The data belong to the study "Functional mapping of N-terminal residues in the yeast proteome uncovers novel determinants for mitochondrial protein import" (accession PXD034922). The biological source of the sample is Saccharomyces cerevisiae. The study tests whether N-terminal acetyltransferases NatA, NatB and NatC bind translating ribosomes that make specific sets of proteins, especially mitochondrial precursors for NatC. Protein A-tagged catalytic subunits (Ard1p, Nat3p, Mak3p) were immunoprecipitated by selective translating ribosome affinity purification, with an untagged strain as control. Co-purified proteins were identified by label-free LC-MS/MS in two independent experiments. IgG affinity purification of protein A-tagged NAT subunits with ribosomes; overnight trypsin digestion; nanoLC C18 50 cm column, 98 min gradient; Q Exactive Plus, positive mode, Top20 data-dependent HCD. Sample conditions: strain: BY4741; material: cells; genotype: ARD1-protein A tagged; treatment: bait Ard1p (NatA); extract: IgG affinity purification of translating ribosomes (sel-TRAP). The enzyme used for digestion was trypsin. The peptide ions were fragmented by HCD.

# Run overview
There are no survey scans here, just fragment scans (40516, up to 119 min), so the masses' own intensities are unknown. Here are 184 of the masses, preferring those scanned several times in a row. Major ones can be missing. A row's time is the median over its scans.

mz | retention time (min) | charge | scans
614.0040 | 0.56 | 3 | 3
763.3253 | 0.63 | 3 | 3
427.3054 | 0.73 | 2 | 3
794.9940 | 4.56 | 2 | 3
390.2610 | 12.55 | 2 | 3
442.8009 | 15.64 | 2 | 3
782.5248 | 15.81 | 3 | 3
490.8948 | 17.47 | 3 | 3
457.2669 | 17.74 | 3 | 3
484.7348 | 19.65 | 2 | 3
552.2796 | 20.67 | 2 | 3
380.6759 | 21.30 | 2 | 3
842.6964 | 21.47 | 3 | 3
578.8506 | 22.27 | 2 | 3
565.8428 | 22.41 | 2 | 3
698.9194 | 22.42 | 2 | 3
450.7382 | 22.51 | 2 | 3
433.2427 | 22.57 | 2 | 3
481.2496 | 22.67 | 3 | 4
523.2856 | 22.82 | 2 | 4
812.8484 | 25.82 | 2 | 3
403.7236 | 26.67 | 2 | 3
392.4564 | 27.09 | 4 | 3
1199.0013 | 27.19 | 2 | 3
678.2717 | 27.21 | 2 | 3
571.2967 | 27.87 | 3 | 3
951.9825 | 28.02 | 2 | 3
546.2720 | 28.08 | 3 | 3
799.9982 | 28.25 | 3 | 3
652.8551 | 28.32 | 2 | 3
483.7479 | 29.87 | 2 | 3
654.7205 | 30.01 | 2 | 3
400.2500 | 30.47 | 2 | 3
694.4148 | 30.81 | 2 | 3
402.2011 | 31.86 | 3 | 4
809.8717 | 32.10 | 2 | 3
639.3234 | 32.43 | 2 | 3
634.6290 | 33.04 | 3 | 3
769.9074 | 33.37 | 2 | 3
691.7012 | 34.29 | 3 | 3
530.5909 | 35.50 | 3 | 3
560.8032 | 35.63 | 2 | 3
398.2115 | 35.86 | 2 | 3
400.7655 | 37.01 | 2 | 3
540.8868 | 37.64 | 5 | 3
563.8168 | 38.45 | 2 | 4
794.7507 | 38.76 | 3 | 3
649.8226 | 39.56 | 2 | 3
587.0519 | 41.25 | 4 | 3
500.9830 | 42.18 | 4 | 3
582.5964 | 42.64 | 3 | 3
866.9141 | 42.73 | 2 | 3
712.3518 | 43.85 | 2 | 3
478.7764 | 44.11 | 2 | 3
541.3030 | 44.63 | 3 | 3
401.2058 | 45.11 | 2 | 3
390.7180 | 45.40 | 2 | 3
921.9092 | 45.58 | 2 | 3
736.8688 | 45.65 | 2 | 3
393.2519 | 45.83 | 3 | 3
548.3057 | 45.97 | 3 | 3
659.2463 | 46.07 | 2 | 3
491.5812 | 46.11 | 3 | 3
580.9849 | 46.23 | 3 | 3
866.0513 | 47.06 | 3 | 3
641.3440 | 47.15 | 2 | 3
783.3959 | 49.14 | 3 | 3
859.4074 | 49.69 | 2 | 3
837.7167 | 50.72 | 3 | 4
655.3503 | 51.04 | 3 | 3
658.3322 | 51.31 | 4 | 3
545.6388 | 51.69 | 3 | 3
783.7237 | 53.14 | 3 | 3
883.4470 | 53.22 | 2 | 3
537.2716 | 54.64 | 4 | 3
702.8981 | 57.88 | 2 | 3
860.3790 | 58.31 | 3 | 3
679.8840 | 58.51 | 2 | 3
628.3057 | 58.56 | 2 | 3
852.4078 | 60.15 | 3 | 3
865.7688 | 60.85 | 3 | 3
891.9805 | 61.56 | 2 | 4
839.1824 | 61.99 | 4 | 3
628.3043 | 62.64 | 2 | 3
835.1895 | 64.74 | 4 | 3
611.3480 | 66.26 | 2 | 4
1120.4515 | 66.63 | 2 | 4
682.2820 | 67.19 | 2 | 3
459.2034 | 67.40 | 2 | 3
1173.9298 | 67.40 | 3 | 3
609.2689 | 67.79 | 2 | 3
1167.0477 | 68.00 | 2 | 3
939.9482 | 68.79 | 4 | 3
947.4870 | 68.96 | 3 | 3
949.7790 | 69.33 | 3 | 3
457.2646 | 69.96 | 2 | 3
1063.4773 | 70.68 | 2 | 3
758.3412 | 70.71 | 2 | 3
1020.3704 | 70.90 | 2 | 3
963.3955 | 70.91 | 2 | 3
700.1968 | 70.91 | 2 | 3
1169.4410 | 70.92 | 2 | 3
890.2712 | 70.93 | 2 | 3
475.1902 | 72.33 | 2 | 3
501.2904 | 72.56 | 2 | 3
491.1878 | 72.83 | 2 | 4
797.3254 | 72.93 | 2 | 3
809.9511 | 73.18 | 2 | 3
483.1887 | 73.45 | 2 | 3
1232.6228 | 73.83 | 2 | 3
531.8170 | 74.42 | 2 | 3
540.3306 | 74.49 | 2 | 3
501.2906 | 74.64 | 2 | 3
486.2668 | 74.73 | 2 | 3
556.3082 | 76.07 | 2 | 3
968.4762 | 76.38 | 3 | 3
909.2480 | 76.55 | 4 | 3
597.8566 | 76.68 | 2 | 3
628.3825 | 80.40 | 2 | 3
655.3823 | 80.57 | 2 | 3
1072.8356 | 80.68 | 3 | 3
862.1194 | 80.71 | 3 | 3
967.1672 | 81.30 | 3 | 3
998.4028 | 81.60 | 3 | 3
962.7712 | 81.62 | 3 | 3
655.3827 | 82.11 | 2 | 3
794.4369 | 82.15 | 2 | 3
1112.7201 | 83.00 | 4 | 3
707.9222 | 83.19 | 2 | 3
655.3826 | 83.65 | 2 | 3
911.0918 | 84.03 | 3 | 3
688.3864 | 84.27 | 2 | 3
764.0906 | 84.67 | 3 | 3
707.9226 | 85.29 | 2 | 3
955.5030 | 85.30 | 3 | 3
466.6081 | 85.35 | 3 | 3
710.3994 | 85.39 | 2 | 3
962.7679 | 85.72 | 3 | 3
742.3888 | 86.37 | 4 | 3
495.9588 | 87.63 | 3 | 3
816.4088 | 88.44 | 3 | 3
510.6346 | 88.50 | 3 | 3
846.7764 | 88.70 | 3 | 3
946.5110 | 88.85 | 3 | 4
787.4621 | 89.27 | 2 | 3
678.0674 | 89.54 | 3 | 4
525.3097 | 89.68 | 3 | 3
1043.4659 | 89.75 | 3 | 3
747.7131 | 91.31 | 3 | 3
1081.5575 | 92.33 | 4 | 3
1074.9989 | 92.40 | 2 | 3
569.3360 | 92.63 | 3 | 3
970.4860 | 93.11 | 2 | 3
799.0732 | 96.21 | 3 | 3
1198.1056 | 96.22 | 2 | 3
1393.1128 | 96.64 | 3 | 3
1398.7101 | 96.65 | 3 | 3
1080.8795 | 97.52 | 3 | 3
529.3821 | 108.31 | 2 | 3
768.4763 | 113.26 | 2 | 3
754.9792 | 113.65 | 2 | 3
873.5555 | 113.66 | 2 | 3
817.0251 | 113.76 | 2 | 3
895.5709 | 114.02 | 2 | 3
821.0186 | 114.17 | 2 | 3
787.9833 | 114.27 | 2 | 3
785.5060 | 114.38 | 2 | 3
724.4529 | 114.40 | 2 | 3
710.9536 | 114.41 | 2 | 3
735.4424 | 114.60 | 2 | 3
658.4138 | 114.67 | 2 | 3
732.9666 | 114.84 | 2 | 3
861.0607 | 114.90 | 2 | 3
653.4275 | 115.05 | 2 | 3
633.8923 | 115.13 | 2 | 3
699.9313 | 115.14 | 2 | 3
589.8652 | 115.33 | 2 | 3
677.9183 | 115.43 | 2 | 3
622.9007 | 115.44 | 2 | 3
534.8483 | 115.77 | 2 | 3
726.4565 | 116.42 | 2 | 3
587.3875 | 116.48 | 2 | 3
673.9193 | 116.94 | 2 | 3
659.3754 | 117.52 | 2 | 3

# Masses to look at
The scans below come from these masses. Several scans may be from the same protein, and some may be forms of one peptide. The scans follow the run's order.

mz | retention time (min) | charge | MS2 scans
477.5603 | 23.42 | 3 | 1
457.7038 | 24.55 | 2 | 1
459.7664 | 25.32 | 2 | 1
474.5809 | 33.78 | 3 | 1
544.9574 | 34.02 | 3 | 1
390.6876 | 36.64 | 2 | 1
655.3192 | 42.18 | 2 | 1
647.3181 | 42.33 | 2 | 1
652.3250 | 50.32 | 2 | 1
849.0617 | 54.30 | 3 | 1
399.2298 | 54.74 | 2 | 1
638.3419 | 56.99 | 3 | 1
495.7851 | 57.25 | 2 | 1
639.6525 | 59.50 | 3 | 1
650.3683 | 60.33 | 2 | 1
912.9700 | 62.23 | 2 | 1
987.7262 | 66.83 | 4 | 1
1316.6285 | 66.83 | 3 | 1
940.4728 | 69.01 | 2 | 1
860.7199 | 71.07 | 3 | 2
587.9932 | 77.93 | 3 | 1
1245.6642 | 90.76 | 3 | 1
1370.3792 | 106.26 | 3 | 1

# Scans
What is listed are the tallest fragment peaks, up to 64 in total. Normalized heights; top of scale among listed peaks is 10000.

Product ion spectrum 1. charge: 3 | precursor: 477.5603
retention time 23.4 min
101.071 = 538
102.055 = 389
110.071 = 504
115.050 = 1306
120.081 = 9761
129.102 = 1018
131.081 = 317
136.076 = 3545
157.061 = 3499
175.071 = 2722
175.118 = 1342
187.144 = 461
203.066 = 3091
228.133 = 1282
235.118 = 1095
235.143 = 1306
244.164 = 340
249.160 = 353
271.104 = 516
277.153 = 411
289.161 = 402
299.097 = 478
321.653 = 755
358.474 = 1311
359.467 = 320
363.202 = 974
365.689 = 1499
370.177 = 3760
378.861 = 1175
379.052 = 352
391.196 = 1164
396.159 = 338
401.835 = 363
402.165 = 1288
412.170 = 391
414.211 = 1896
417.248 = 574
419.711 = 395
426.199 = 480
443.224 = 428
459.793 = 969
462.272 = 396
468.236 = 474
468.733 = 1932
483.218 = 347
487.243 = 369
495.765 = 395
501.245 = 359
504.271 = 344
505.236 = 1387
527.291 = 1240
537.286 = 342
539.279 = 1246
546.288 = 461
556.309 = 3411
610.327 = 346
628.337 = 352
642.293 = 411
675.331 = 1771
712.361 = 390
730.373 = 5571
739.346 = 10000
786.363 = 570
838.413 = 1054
Likeliest peptide: SDGGLYVPHSENR
How sure: 0.99
Source protein: Large ribosomal subunit protein uL18 (RPL5, P26321)
What each peak is: {"imm. E": 102.055, "imm. H": 110.071, "imm. Y": 136.076, "a2": 175.071, "y1": 175.118, "b2": 203.066, "int GGL": 228.133, "y2": 289.161, "b4-H2O": 299.097, "y5++": 321.653, "y6++": 370.177, "y10+++": 391.196, "y7++": 419.711, "y8++": 501.245, "y4": 505.236, "y5": 642.293, "y6": 739.346, "y7": 838.413}

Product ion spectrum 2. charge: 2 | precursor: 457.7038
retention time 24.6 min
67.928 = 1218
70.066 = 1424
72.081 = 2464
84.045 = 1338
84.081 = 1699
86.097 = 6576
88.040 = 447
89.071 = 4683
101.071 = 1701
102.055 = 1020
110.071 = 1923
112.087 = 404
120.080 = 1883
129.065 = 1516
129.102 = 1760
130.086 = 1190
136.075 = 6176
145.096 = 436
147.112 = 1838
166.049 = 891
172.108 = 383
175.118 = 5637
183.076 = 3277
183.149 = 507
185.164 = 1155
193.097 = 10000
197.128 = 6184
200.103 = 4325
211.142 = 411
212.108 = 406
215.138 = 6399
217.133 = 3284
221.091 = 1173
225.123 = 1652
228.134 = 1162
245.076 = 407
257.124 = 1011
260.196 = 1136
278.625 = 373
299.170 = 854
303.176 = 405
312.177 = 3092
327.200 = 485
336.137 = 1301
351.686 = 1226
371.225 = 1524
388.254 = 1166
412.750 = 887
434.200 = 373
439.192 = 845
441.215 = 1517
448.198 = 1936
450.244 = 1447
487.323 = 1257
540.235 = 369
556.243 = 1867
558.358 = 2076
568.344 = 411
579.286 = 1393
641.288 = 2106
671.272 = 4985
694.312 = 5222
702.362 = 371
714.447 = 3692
Likeliest peptide: GYDEFQR
How sure: 0.99
Source protein: Phosphatidylinositol 4-kinase STT4 (STT4, P37297)
What each peak is: {"imm. E-H2O": 84.045, "imm. D": 88.040, "imm. Q": 101.071, "imm. E": 102.055, "imm. R-NH3": 112.087, "imm. F": 120.080, "imm. Y": 136.075, "y1": 175.118, "a2": 193.097, "b2": 221.091, "y2": 303.176, "y3": 450.244, "y4": 579.286, "y5": 694.312}

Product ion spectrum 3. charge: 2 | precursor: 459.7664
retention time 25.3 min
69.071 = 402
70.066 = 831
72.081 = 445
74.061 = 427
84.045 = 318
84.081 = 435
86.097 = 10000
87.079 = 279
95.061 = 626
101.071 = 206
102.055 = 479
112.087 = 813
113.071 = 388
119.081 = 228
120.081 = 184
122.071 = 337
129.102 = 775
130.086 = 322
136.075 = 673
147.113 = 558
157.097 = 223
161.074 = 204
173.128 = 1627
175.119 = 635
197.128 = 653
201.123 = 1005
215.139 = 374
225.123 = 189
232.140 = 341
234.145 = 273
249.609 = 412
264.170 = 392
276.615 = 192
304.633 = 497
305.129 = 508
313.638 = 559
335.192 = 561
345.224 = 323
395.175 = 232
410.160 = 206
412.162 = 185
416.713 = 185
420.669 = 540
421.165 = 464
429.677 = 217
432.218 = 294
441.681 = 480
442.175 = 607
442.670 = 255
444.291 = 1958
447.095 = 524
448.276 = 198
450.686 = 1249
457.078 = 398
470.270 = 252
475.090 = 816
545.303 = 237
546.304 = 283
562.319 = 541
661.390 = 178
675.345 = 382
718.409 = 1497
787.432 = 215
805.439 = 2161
Likeliest peptide: ISGVNLTSK
How sure: 0.99
Source protein: COPII coat assembly protein SEC16 (SEC16, P48415)
What each peak is: {"imm. V": 72.081, "imm. T": 74.061, "imm. K-NH3": 84.081, "imm. L/I": 86.097, "y1-H2O": 129.102, "y1-NH3": 130.086, "y1": 147.113, "int GV": 157.097, "a2": 173.128, "int LT-H2O": 197.128, "b2": 201.123, "int LT": 215.139, "y2": 234.145, "y3": 335.192, "y4": 448.276, "y5": 562.319, "y6": 661.390, "y7": 718.409, "y8-H2O": 787.432, "y8": 805.439}

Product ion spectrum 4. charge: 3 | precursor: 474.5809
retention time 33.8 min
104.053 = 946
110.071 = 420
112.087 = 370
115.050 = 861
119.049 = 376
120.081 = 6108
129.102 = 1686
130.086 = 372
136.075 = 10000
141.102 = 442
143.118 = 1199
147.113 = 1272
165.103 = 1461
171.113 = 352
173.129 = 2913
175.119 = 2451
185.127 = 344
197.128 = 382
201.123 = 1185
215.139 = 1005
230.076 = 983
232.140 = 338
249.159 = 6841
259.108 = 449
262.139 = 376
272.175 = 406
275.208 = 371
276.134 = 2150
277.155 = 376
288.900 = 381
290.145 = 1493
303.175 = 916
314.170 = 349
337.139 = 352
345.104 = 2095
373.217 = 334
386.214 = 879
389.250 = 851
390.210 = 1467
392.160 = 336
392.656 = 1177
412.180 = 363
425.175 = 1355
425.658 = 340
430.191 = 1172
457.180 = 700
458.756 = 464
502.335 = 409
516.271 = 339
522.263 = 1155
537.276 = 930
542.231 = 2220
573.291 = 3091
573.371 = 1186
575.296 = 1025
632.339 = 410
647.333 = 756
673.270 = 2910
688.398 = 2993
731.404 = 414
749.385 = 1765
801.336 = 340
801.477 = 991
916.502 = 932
Likeliest peptide: YIGGDDIDALNKK
How sure: 0.99
Source protein: COPII coat assembly protein SEC16 (SEC16, P48415)
What each peak is: {"y1-H2O": 129.102, "y1-NH3": 130.086, "imm. Y": 136.075, "y1": 147.113, "int GGD": 230.076, "a2": 249.159, "y2": 275.208, "b2": 277.155, "int GGDD": 345.104, "y3": 389.250, "y8++": 458.756, "y4": 502.335, "y9++": 516.271, "y11++": 573.291, "y5": 573.371, "y6": 688.398, "y7": 801.477, "y8": 916.502}

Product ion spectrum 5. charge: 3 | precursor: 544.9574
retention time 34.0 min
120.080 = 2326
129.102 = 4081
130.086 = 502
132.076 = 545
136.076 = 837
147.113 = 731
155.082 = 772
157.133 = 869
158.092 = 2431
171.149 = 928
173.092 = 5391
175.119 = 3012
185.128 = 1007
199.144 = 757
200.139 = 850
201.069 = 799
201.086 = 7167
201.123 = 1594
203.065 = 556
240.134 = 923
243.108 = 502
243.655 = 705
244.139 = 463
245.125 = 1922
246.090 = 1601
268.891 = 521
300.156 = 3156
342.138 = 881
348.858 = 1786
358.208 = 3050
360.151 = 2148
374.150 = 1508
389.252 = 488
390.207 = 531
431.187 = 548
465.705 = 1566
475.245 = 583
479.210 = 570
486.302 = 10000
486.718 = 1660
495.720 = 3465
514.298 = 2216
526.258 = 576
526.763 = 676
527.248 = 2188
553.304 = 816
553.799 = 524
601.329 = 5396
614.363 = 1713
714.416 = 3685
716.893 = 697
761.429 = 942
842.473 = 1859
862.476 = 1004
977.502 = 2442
Likeliest peptide: AEVVEKDTFQPTIR
How sure: 0.99
Source protein: COPII coat assembly protein SEC16 (SEC16, P48415)
What each peak is: {"imm. F": 120.080, "y1-NH3": 158.092, "int VV-CO": 171.149, "a2": 173.092, "y1": 175.119, "int VV": 199.144, "b2": 201.086, "y4++": 243.655, "b3": 300.156, "y3": 389.252, "y4": 486.302, "y9++": 553.304, "y5": 614.363, "y12++": 716.893, "y6": 761.429, "y7": 862.476, "y8": 977.502}

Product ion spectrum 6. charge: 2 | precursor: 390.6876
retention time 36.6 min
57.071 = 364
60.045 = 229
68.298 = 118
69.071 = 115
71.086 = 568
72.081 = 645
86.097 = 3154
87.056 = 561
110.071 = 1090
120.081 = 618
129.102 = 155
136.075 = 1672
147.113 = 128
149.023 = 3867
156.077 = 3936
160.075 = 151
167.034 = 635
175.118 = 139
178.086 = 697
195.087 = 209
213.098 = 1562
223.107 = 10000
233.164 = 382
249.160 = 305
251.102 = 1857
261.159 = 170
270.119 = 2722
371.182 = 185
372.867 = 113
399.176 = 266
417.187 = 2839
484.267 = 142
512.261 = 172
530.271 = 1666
Likeliest peptide: SYIFGGH
How sure: 0.99
Source protein: Large ribosomal subunit protein uL18 (RPL5, P26321)
What each peak is: {"a1": 60.045, "imm. L/I": 86.097, "imm. H": 110.071, "imm. F": 120.081, "imm. Y": 136.075, "y1": 156.077, "y2-H2O": 195.087, "y2": 213.098, "a2": 223.107, "int IF-CO": 233.164, "b2": 251.102, "int IF": 261.159, "y3": 270.119, "y4-H2O": 399.176, "y4": 417.187, "y5": 530.271}

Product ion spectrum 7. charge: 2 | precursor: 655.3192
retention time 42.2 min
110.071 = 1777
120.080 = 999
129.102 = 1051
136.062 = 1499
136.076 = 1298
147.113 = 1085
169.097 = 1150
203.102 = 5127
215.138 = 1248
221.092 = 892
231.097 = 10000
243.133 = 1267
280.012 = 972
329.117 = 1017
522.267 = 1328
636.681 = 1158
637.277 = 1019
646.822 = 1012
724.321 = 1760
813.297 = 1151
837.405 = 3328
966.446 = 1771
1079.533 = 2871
Likeliest peptide: TEIEISDFNNK
How sure: 0.99
Source protein: Kinesin-like protein CIN8 (CIN8, P27895)
What each peak is: {"imm. F": 120.080, "y1-H2O": 129.102, "y1": 147.113, "a2": 203.102, "int EI-CO": 215.138, "b2": 231.097, "int EI": 243.133, "y4": 522.267, "y6": 724.321, "y7": 837.405, "y8": 966.446, "y9": 1079.533}

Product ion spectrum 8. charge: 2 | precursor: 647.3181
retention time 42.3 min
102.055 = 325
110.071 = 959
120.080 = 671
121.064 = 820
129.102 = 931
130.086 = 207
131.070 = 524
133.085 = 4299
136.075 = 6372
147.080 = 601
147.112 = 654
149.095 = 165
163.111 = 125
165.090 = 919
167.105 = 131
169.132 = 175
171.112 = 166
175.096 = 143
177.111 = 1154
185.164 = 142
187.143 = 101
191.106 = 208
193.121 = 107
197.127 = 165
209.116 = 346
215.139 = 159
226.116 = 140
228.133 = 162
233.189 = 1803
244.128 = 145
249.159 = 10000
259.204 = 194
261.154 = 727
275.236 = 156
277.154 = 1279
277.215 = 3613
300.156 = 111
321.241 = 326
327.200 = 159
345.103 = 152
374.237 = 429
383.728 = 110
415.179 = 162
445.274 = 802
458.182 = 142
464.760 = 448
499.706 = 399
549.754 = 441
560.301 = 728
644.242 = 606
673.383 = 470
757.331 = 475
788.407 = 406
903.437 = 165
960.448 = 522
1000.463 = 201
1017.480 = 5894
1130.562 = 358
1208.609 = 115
Compared with scan 4, this peptide measures about 128.10 Da lighter. Shared peaks include scan 4's b2 and y1. Moved by the same mass: that scan's y3 to 261.154 (y2 here), y4 to 374.237 (y3 here), y5 to 445.274 (y4 here), y6 to 560.301 (y5 here), y7 to 673.383 (y6 here).
Likeliest peptide: YIGGDDIDALNK
How sure: 0.99
Source protein: COPII coat assembly protein SEC16 (SEC16, P48415)
What each peak is: {"y1-H2O": 129.102, "y1-NH3": 130.086, "imm. Y": 136.075, "y1": 147.112, "int IG": 171.112, "int LN": 228.133, "y2-NH3": 244.128, "a2": 249.159, "y2": 261.154, "b2": 277.154, "int IDA": 300.156, "int GGDD": 345.103, "y3": 374.237, "int DIDA": 415.179, "y4": 445.274, "y5": 560.301, "y6": 673.383, "y7": 788.407, "y8": 903.437, "y9": 960.448, "y10": 1017.480, "y11": 1130.562}

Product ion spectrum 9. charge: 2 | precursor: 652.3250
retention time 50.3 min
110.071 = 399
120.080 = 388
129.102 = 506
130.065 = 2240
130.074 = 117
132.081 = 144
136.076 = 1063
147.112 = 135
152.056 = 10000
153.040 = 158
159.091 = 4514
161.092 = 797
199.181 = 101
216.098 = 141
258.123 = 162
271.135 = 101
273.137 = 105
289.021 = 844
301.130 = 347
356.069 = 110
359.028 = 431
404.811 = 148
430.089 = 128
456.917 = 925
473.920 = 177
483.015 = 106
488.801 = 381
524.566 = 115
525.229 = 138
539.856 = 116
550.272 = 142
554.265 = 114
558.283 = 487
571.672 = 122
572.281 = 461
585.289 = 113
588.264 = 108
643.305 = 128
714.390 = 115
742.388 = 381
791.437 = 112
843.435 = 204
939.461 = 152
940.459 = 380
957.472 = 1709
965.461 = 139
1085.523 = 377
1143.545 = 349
Likeliest peptide: YGITHGLTNWAA
How sure: 0.80
Source protein: Large ribosomal subunit protein uL18 (RPL5, P26321), if the peptide is right
What each peak is: {"imm. H": 110.071, "imm. Y": 136.076, "imm. W": 159.091, "y2": 161.092, "b5-H2O": 554.265, "b5": 572.281, "a7": 714.390, "b7": 742.388, "b8": 843.435, "b9-H2O": 939.461, "b9-NH3": 940.459, "b9": 957.472, "b10": 1143.545}

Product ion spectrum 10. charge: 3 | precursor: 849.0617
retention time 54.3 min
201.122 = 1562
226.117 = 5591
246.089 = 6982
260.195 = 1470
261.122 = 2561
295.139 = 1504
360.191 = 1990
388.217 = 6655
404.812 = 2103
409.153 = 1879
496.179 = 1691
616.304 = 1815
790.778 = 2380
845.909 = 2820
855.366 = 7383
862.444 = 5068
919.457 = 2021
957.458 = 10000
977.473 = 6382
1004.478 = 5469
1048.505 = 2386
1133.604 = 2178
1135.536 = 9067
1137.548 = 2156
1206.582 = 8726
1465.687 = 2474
Likeliest peptide: MNYSPYVPQSTAASADGDESTILK
How sure: 0.90
Source protein: COPII coat assembly protein SEC16 (SEC16, P48415)
What each peak is: {"int PQ": 226.117, "b2": 246.089, "y2": 260.195, "int PY": 261.122, "int PYV": 360.191, "b3": 409.153, "b4": 496.179, "y17++": 845.909, "b7": 855.366, "y8": 862.444, "y9": 977.473, "y10": 1048.505, "y11": 1135.536, "y12": 1206.582, "y15": 1465.687}

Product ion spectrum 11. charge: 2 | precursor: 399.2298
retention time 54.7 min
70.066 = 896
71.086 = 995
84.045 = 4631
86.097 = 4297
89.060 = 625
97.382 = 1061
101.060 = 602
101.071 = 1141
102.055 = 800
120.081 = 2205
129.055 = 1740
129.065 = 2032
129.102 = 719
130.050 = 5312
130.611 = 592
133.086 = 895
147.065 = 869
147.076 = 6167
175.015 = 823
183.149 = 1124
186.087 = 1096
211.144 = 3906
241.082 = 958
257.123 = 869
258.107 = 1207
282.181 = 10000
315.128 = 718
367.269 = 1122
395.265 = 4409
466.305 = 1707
Likeliest peptide: [Delta:H(2)C(2)]-IAALAGQQ
How sure: 0.90
Source protein: Large ribosomal subunit protein uL18 (RPL5, P26321)
What each peak is: {"imm. Q-NH3": 84.045, "imm. L/I": 86.097, "imm. Q": 101.071, "y1-H2O": 129.065, "y1-NH3": 130.050, "y1": 147.076, "a2": 183.149, "int GQ": 186.087, "b2": 211.144, "y2-H2O": 257.123, "y2-NH3": 258.107, "b3": 282.181, "y3-NH3": 315.128, "a4": 367.269, "b4": 395.265, "b5": 466.305}

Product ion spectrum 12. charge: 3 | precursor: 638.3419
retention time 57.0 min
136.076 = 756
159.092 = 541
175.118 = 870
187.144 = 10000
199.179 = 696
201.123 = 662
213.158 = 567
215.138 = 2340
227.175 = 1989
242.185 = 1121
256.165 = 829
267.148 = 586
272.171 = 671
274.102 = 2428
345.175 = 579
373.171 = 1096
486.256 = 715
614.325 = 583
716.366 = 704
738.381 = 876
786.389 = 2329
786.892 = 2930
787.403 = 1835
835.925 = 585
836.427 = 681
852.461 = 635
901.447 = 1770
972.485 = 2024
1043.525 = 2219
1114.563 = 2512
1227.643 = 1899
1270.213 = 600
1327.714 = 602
Likeliest peptide: TITGDVVLAAAYSHELPR
How sure: 0.99
Source protein: Large ribosomal subunit protein uL18 (RPL5, P26321)
What each peak is: {"imm. Y": 136.076, "y1": 175.118, "a2": 187.144, "int VL": 213.158, "b2": 215.138, "int LAA": 256.165, "y2": 272.171, "int TGD": 274.102, "int TGDV": 373.171, "y11++": 614.325, "y6": 738.381, "y7": 901.447, "y8": 972.485, "y9": 1043.525, "y10": 1114.563, "y11": 1227.643}

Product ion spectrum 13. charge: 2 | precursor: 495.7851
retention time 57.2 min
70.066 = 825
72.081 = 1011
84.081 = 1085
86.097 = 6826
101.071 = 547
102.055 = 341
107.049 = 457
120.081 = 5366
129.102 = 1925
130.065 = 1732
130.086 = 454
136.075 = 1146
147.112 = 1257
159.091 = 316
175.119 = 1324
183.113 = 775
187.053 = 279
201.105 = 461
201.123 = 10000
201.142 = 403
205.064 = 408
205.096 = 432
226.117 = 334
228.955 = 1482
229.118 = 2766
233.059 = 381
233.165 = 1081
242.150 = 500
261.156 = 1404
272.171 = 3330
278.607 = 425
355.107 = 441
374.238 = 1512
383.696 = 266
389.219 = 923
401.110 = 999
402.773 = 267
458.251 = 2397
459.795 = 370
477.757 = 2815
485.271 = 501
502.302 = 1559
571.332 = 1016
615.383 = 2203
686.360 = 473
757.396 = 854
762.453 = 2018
Likeliest peptide: DLFLQLNK
How sure: 0.99
Source protein: Phosphatidylinositol 4-kinase STT4 (STT4, P37297)
What each peak is: {"imm. K-NH3": 84.081, "imm. L/I": 86.097, "imm. Q": 101.071, "imm. F": 120.081, "y1-H2O": 129.102, "y1-NH3": 130.086, "y1": 147.112, "a2": 201.123, "b2": 229.118, "int LQ": 242.150, "y2": 261.156, "y3": 374.238, "int FLQ": 389.219, "y4-NH3": 485.271, "y4": 502.302, "y5": 615.383, "y6": 762.453}

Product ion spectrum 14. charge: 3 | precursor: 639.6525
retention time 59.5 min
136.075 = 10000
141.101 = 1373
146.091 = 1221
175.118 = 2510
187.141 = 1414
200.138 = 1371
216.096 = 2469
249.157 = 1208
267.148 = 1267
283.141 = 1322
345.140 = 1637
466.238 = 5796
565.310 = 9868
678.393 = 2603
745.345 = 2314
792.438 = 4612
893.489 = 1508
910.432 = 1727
Likeliest peptide: QQITEYFNTNIVQYR
How sure: 0.99
Source protein: Phosphatidylinositol 4-kinase STT4 (STT4, P37297)
What each peak is: {"imm. Y": 136.075, "y1": 175.118, "int NT": 216.096, "y3": 466.238, "y4": 565.310, "y5": 678.393, "b6-H2O": 745.345, "y6": 792.438, "y7": 893.489, "b7": 910.432}

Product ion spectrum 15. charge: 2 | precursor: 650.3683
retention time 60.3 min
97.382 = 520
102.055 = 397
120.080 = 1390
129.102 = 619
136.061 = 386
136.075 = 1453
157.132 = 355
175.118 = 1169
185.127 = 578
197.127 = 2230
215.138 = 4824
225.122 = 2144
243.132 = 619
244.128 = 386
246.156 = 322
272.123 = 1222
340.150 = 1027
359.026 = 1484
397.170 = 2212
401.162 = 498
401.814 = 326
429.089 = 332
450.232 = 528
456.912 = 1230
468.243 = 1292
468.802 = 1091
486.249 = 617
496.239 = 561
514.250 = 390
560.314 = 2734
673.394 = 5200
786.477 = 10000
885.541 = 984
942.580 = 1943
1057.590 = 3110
Likeliest peptide: ELDGVILNSLAR
How sure: 0.99
Source protein: Phosphatidylinositol 4-kinase STT4 (STT4, P37297)
What each peak is: {"a1": 102.055, "int LA-CO": 157.132, "y1": 175.118, "int LA": 185.127, "a2": 215.138, "b2-H2O": 225.122, "b2": 243.132, "y2": 246.156, "int DGV": 272.123, "b3-H2O": 340.150, "b4-H2O": 397.170, "a5": 486.249, "b5-H2O": 496.239, "b5": 514.250, "y5": 560.314, "y6": 673.394, "y7": 786.477, "y8": 885.541, "y9": 942.580, "y10": 1057.590}

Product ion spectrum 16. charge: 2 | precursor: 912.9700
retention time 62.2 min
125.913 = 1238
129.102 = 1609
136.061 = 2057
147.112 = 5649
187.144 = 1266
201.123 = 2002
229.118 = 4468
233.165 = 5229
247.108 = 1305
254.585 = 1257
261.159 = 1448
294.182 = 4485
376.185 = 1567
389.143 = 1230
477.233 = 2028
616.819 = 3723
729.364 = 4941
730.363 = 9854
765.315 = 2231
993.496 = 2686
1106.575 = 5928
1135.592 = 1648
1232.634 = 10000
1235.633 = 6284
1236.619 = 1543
Likeliest peptide: LFDTLELQQNDYVVK
How sure: 0.99
Source protein: Kinesin-like protein CIN8 (CIN8, P27895)
What each peak is: {"y1-H2O": 129.102, "y1": 147.112, "a2": 233.165, "b2": 261.159, "b3": 376.185, "b4": 477.233, "y8": 993.496, "y9": 1106.575, "y10": 1235.633}

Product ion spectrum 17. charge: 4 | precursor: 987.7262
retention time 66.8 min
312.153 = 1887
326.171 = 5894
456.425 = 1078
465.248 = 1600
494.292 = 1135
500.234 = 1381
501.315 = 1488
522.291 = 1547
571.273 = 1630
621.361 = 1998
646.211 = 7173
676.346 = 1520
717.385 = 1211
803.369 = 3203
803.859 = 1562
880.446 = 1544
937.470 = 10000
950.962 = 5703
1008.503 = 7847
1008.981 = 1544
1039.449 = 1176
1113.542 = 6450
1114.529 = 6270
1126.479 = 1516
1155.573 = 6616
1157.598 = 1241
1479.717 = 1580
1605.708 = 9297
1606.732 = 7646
Likeliest peptide: ANSSQGSLMYSPSVEALPIDPVVPQVHETGYNDFGNK
How sure: 0.60
Source protein: COPII coat assembly protein SEC16 (SEC16, P48415), if the peptide is right
What each peak is: {"int DPV": 312.153, "int PID": 326.171, "y4": 465.248, "int PIDPV": 522.291, "int PIDPVV": 621.361, "y14++": 803.369, "y17++": 950.962, "b10": 1039.449, "y20++": 1113.542, "b11": 1126.479}

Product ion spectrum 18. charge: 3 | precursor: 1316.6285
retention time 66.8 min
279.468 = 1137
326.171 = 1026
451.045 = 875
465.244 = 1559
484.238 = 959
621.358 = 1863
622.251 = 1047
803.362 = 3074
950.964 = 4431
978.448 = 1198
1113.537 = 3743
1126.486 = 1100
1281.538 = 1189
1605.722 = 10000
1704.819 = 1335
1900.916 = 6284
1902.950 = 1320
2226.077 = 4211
Likeliest peptide: ANSSQGSLMYSPSVEALPIDPVVPQVHETGYNDFGNK
How sure: 0.60
Source protein: COPII coat assembly protein SEC16 (SEC16, P48415), if the peptide is right
What each peak is: {"int PID": 326.171, "y4": 465.244, "int PSVEA": 484.238, "int PIDPVV": 621.358, "y14++": 803.362, "y17++": 950.964, "y20++": 1113.537, "b11": 1126.486, "y11": 1281.538, "y14": 1605.722, "y15": 1704.819, "y17": 1900.916, "y20": 2226.077}

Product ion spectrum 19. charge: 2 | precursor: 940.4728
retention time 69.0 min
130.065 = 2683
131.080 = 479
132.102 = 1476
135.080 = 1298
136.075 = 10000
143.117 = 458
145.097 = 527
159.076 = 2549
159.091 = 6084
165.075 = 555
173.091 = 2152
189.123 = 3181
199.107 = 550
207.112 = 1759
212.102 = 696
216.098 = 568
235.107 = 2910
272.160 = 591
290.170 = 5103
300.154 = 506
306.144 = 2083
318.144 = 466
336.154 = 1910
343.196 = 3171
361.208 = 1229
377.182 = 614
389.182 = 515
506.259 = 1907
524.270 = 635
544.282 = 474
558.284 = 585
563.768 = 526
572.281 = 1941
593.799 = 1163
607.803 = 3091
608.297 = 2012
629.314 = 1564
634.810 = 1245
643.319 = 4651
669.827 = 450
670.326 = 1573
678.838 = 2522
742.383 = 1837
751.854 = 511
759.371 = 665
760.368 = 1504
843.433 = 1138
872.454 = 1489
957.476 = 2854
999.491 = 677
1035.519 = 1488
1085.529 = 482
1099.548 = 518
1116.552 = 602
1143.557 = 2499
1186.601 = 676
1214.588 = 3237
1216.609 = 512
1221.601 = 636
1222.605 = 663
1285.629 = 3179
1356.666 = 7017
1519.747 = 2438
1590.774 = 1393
Likeliest peptide: YGITHGLTNWAAAYATGL
How sure: 0.99
Source protein: Large ribosomal subunit protein uL18 (RPL5, P26321)
What each peak is: {"int TG-CO": 131.080, "y1": 132.102, "imm. Y": 136.075, "int AT-CO": 145.097, "int TG": 159.076, "imm. W": 159.091, "int AT": 173.091, "y2": 189.123, "int AY-CO": 207.112, "int TN": 216.098, "int AY": 235.107, "y3-H2O": 272.160, "y3": 290.170, "int AAY": 306.144, "int YAT-H2O": 318.144, "int YAT": 336.154, "y4-H2O": 343.196, "y4": 361.208, "int AAAY": 377.182, "y5-H2O": 506.259, "y5": 524.270, "b10-NH3++": 563.768, "b5": 572.281, "b11++": 607.803, "b12-NH3++": 634.810, "b12++": 643.319, "b13-H2O++": 669.827, "b13-NH3++": 670.326, "b13++": 678.838, "b7": 742.383, "b14-NH3++": 751.854, "b14++": 760.368, "b8": 843.433, "b9": 957.476, "b10": 1143.557, "a11": 1186.601, "b11": 1214.588, "b12": 1285.629, "b13": 1356.666, "b15": 1590.774}

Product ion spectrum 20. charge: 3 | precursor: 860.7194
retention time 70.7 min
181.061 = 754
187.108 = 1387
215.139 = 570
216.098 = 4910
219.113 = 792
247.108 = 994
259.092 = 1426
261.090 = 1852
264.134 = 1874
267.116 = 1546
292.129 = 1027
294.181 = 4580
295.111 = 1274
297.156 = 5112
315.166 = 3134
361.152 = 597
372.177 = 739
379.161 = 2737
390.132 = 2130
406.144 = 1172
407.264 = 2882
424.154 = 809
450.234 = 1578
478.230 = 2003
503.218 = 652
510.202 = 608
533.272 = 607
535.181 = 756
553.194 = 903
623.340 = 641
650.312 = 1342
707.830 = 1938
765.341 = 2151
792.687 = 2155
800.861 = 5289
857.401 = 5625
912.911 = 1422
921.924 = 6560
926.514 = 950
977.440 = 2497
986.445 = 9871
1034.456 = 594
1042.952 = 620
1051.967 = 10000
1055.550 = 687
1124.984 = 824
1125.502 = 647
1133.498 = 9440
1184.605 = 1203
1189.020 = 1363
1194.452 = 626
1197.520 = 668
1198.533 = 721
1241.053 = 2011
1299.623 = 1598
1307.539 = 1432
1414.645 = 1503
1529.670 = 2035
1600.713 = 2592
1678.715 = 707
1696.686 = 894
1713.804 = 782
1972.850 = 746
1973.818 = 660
Likeliest peptide: VSQYMEELADDDEERFSELFK
How sure: 0.99
Source protein: Large ribosomal subunit protein uL18 (RPL5, P26321)
What each peak is: {"b2": 187.108, "int SQ": 216.098, "int EE": 259.092, "int ME": 261.090, "int QY-CO": 264.134, "int YM-CO": 267.116, "int QY": 292.129, "y2": 294.181, "int YM": 295.111, "b3-H2O": 297.156, "b3": 315.166, "int SQY-H2O": 361.152, "int EEL": 372.177, "int SQY": 379.161, "int MEE": 390.132, "int YME-H2O": 406.144, "y3": 407.264, "int YME": 424.154, "a4": 450.234, "b4": 478.230, "int MEEL": 503.218, "int SQYM": 510.202, "int YMEE": 553.194, "y5": 623.340, "y10++": 650.312, "y11++": 707.830, "y12++": 765.341, "y13++": 800.861, "y14++": 857.401, "y15-H2O++": 912.911, "y15++": 921.924, "y7": 926.514, "y16-H2O++": 977.440, "y16++": 986.445, "b9-NH3": 1034.456, "y17-H2O++": 1042.952, "y17++": 1051.967, "y8": 1055.550, "y18-NH3++": 1124.984, "y18++": 1133.498, "y9": 1184.605, "y19-NH3++": 1189.020, "y19++": 1197.520, "y20++": 1241.053, "y10": 1299.623, "y11": 1414.645, "y12": 1529.670, "y13": 1600.713, "y14": 1713.804}

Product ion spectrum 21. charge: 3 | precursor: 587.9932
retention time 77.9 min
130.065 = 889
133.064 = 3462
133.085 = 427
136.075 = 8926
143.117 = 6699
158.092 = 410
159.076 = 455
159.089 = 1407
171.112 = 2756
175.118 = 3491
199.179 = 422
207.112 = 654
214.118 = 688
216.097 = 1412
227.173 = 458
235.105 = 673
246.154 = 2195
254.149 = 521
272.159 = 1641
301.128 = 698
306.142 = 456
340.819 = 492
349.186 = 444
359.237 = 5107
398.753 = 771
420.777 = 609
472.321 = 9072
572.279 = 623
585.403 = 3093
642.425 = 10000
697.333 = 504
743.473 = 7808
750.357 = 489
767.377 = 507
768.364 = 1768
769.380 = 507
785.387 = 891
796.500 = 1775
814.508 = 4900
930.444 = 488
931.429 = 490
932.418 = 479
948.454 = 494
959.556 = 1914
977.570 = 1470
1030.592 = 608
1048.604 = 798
Likeliest peptide: GLTNWAAAYATGLLIAR
How sure: 0.99
Source protein: Large ribosomal subunit protein uL18 (RPL5, P26321)
What each peak is: {"imm. Y": 136.075, "a2": 143.117, "y1-NH3": 158.092, "int TG": 159.076, "imm. W": 159.089, "b2": 171.112, "y1": 175.118, "int LL-CO": 199.179, "int AY-CO": 207.112, "int AAA": 214.118, "int TN": 216.097, "int LL": 227.173, "int AY": 235.105, "y2": 246.154, "b3-H2O": 254.149, "b3": 272.159, "int NW": 301.128, "int AAY": 306.142, "y3": 359.237, "y8-H2O++": 398.753, "y4": 472.321, "b5": 572.279, "y5": 585.403, "y6": 642.425, "y7": 743.473, "b8-H2O": 767.377, "b8-NH3": 768.364, "b8": 785.387, "y8-H2O": 796.500, "y8": 814.508, "b9-H2O": 930.444, "b9-NH3": 931.429, "b9": 948.454, "y9-H2O": 959.556, "y9": 977.570, "y10-H2O": 1030.592, "y10": 1048.604}

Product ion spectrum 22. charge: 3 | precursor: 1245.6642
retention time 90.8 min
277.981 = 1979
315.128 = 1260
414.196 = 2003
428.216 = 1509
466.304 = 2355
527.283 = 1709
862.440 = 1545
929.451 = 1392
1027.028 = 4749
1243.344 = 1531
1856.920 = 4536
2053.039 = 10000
Likeliest peptide: VADQIATYLEPLAALLPVPGDTPLDINKDEVTTNK
How sure: 0.60
Source protein: Phosphatidylinositol 4-kinase STT4 (STT4, P37297), if the peptide is right
What each peak is: {"int ADQ": 315.128, "b4": 414.196, "int ADQI": 428.216, "int PLAAL": 466.304, "b5": 527.283, "b8": 862.440, "y19++": 1027.028, "y17": 1856.920, "y19": 2053.039}

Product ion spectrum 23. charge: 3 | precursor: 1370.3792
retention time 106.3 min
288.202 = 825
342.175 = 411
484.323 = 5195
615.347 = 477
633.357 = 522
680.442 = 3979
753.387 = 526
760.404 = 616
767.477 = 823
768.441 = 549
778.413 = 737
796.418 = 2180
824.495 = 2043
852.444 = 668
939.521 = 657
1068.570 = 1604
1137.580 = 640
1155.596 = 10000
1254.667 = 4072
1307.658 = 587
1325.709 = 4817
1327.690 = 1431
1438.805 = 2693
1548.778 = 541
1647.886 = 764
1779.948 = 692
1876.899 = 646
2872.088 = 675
Likeliest peptide: IFTTGLYPLNEDAIVSTIYSMNNLLAVSEDGSPVPVLR
How sure: 0.45
Other candidates: IFTTGLYPLNEDAIVSTIYSMNNLLAVSEDGSPVPVIR, probability 0.45
Source protein: Phosphatidylinositol 4-kinase STT4 (STT4, P37297)
What each peak is (first sequence): {"y2": 288.202, "int NNL": 342.175, "y4": 484.323, "b6-H2O": 615.347, "b6": 633.357, "y6": 680.442, "y7": 767.477, "b7-H2O": 778.413, "b7": 796.418, "y8": 824.495, "y9": 939.521, "y10": 1068.570, "y21++": 1137.580, "y11": 1155.596, "y12": 1254.667, "y13": 1325.709, "y14": 1438.805, "b14": 1548.778, "y17": 1779.948}

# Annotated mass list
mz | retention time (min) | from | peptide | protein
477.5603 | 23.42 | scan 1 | SDGGLYVPHSENR | RPL5
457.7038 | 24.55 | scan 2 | GYDEFQR | STT4
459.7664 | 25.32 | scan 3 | ISGVNLTSK | SEC16
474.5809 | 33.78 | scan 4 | YIGGDDIDALNKK | SEC16
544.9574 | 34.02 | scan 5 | AEVVEKDTFQPTIR | SEC16
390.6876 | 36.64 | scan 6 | SYIFGGH | RPL5
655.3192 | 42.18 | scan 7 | TEIEISDFNNK | CIN8
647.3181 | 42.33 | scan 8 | YIGGDDIDALNK | SEC16
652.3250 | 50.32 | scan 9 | YGITHGLTNWAA (uncertain) | RPL5, if the peptide is right
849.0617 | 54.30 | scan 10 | MNYSPYVPQSTAASADGDESTILK | SEC16
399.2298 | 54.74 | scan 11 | [Delta:H(2)C(2)]-IAALAGQQ | RPL5
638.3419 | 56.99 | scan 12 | TITGDVVLAAAYSHELPR | RPL5
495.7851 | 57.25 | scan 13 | DLFLQLNK | STT4
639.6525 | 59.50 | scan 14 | QQITEYFNTNIVQYR | STT4
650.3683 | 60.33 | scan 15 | ELDGVILNSLAR | STT4
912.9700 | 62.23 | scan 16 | LFDTLELQQNDYVVK | CIN8
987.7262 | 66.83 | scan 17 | ANSSQGSLMYSPSVEALPIDPVVPQVHETGYNDFGNK (uncertain) | SEC16, if the peptide is right
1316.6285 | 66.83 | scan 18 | ANSSQGSLMYSPSVEALPIDPVVPQVHETGYNDFGNK (uncertain) | SEC16, if the peptide is right
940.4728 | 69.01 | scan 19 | YGITHGLTNWAAAYATGL | RPL5
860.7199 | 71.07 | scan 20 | VSQYMEELADDDEERFSELFK | RPL5
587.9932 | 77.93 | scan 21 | GLTNWAAAYATGLLIAR | RPL5
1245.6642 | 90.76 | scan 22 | VADQIATYLEPLAALLPVPGDTPLDINKDEVTTNK (uncertain) | STT4, if the peptide is right
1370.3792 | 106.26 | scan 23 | IFTTGLYPLNEDAIVSTIYSMNNLLAVSEDGSPVPVLR (I or L uncertain) | STT4

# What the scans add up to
- Scans 1, 6, 11, 12, 19, 20 and 21: 7 peptides of Large ribosomal subunit protein uL18 (RPL5, P26321). These scans cover residues 68-107, 167-179, 197-224 and 290-297 of its 297 residues. Scan 9 may belong here too.
- Scans 2, 13, 14, 15 and 23: 5 peptides of Phosphatidylinositol 4-kinase STT4 (STT4, P37297). These scans cover residues 428-465, 561-572, 765-779, 1302-1309 and 1887-1893 of its 1900 residues. Scan 22 may belong here too.
- Scans 3, 4, 5, 8 and 10: 5 peptides of COPII coat assembly protein SEC16 (SEC16, P48415). These scans cover residues 1416-1428, 1862-1885, 1945-1958 and 2149-2157 of its 2195 residues. Scans 17 and 18 may belong here too.
- Scans 7 and 16: 2 peptides of Kinesin-like protein CIN8 (CIN8, P27895). These scans cover residues 163-177 and 592-602 of its 1000 residues.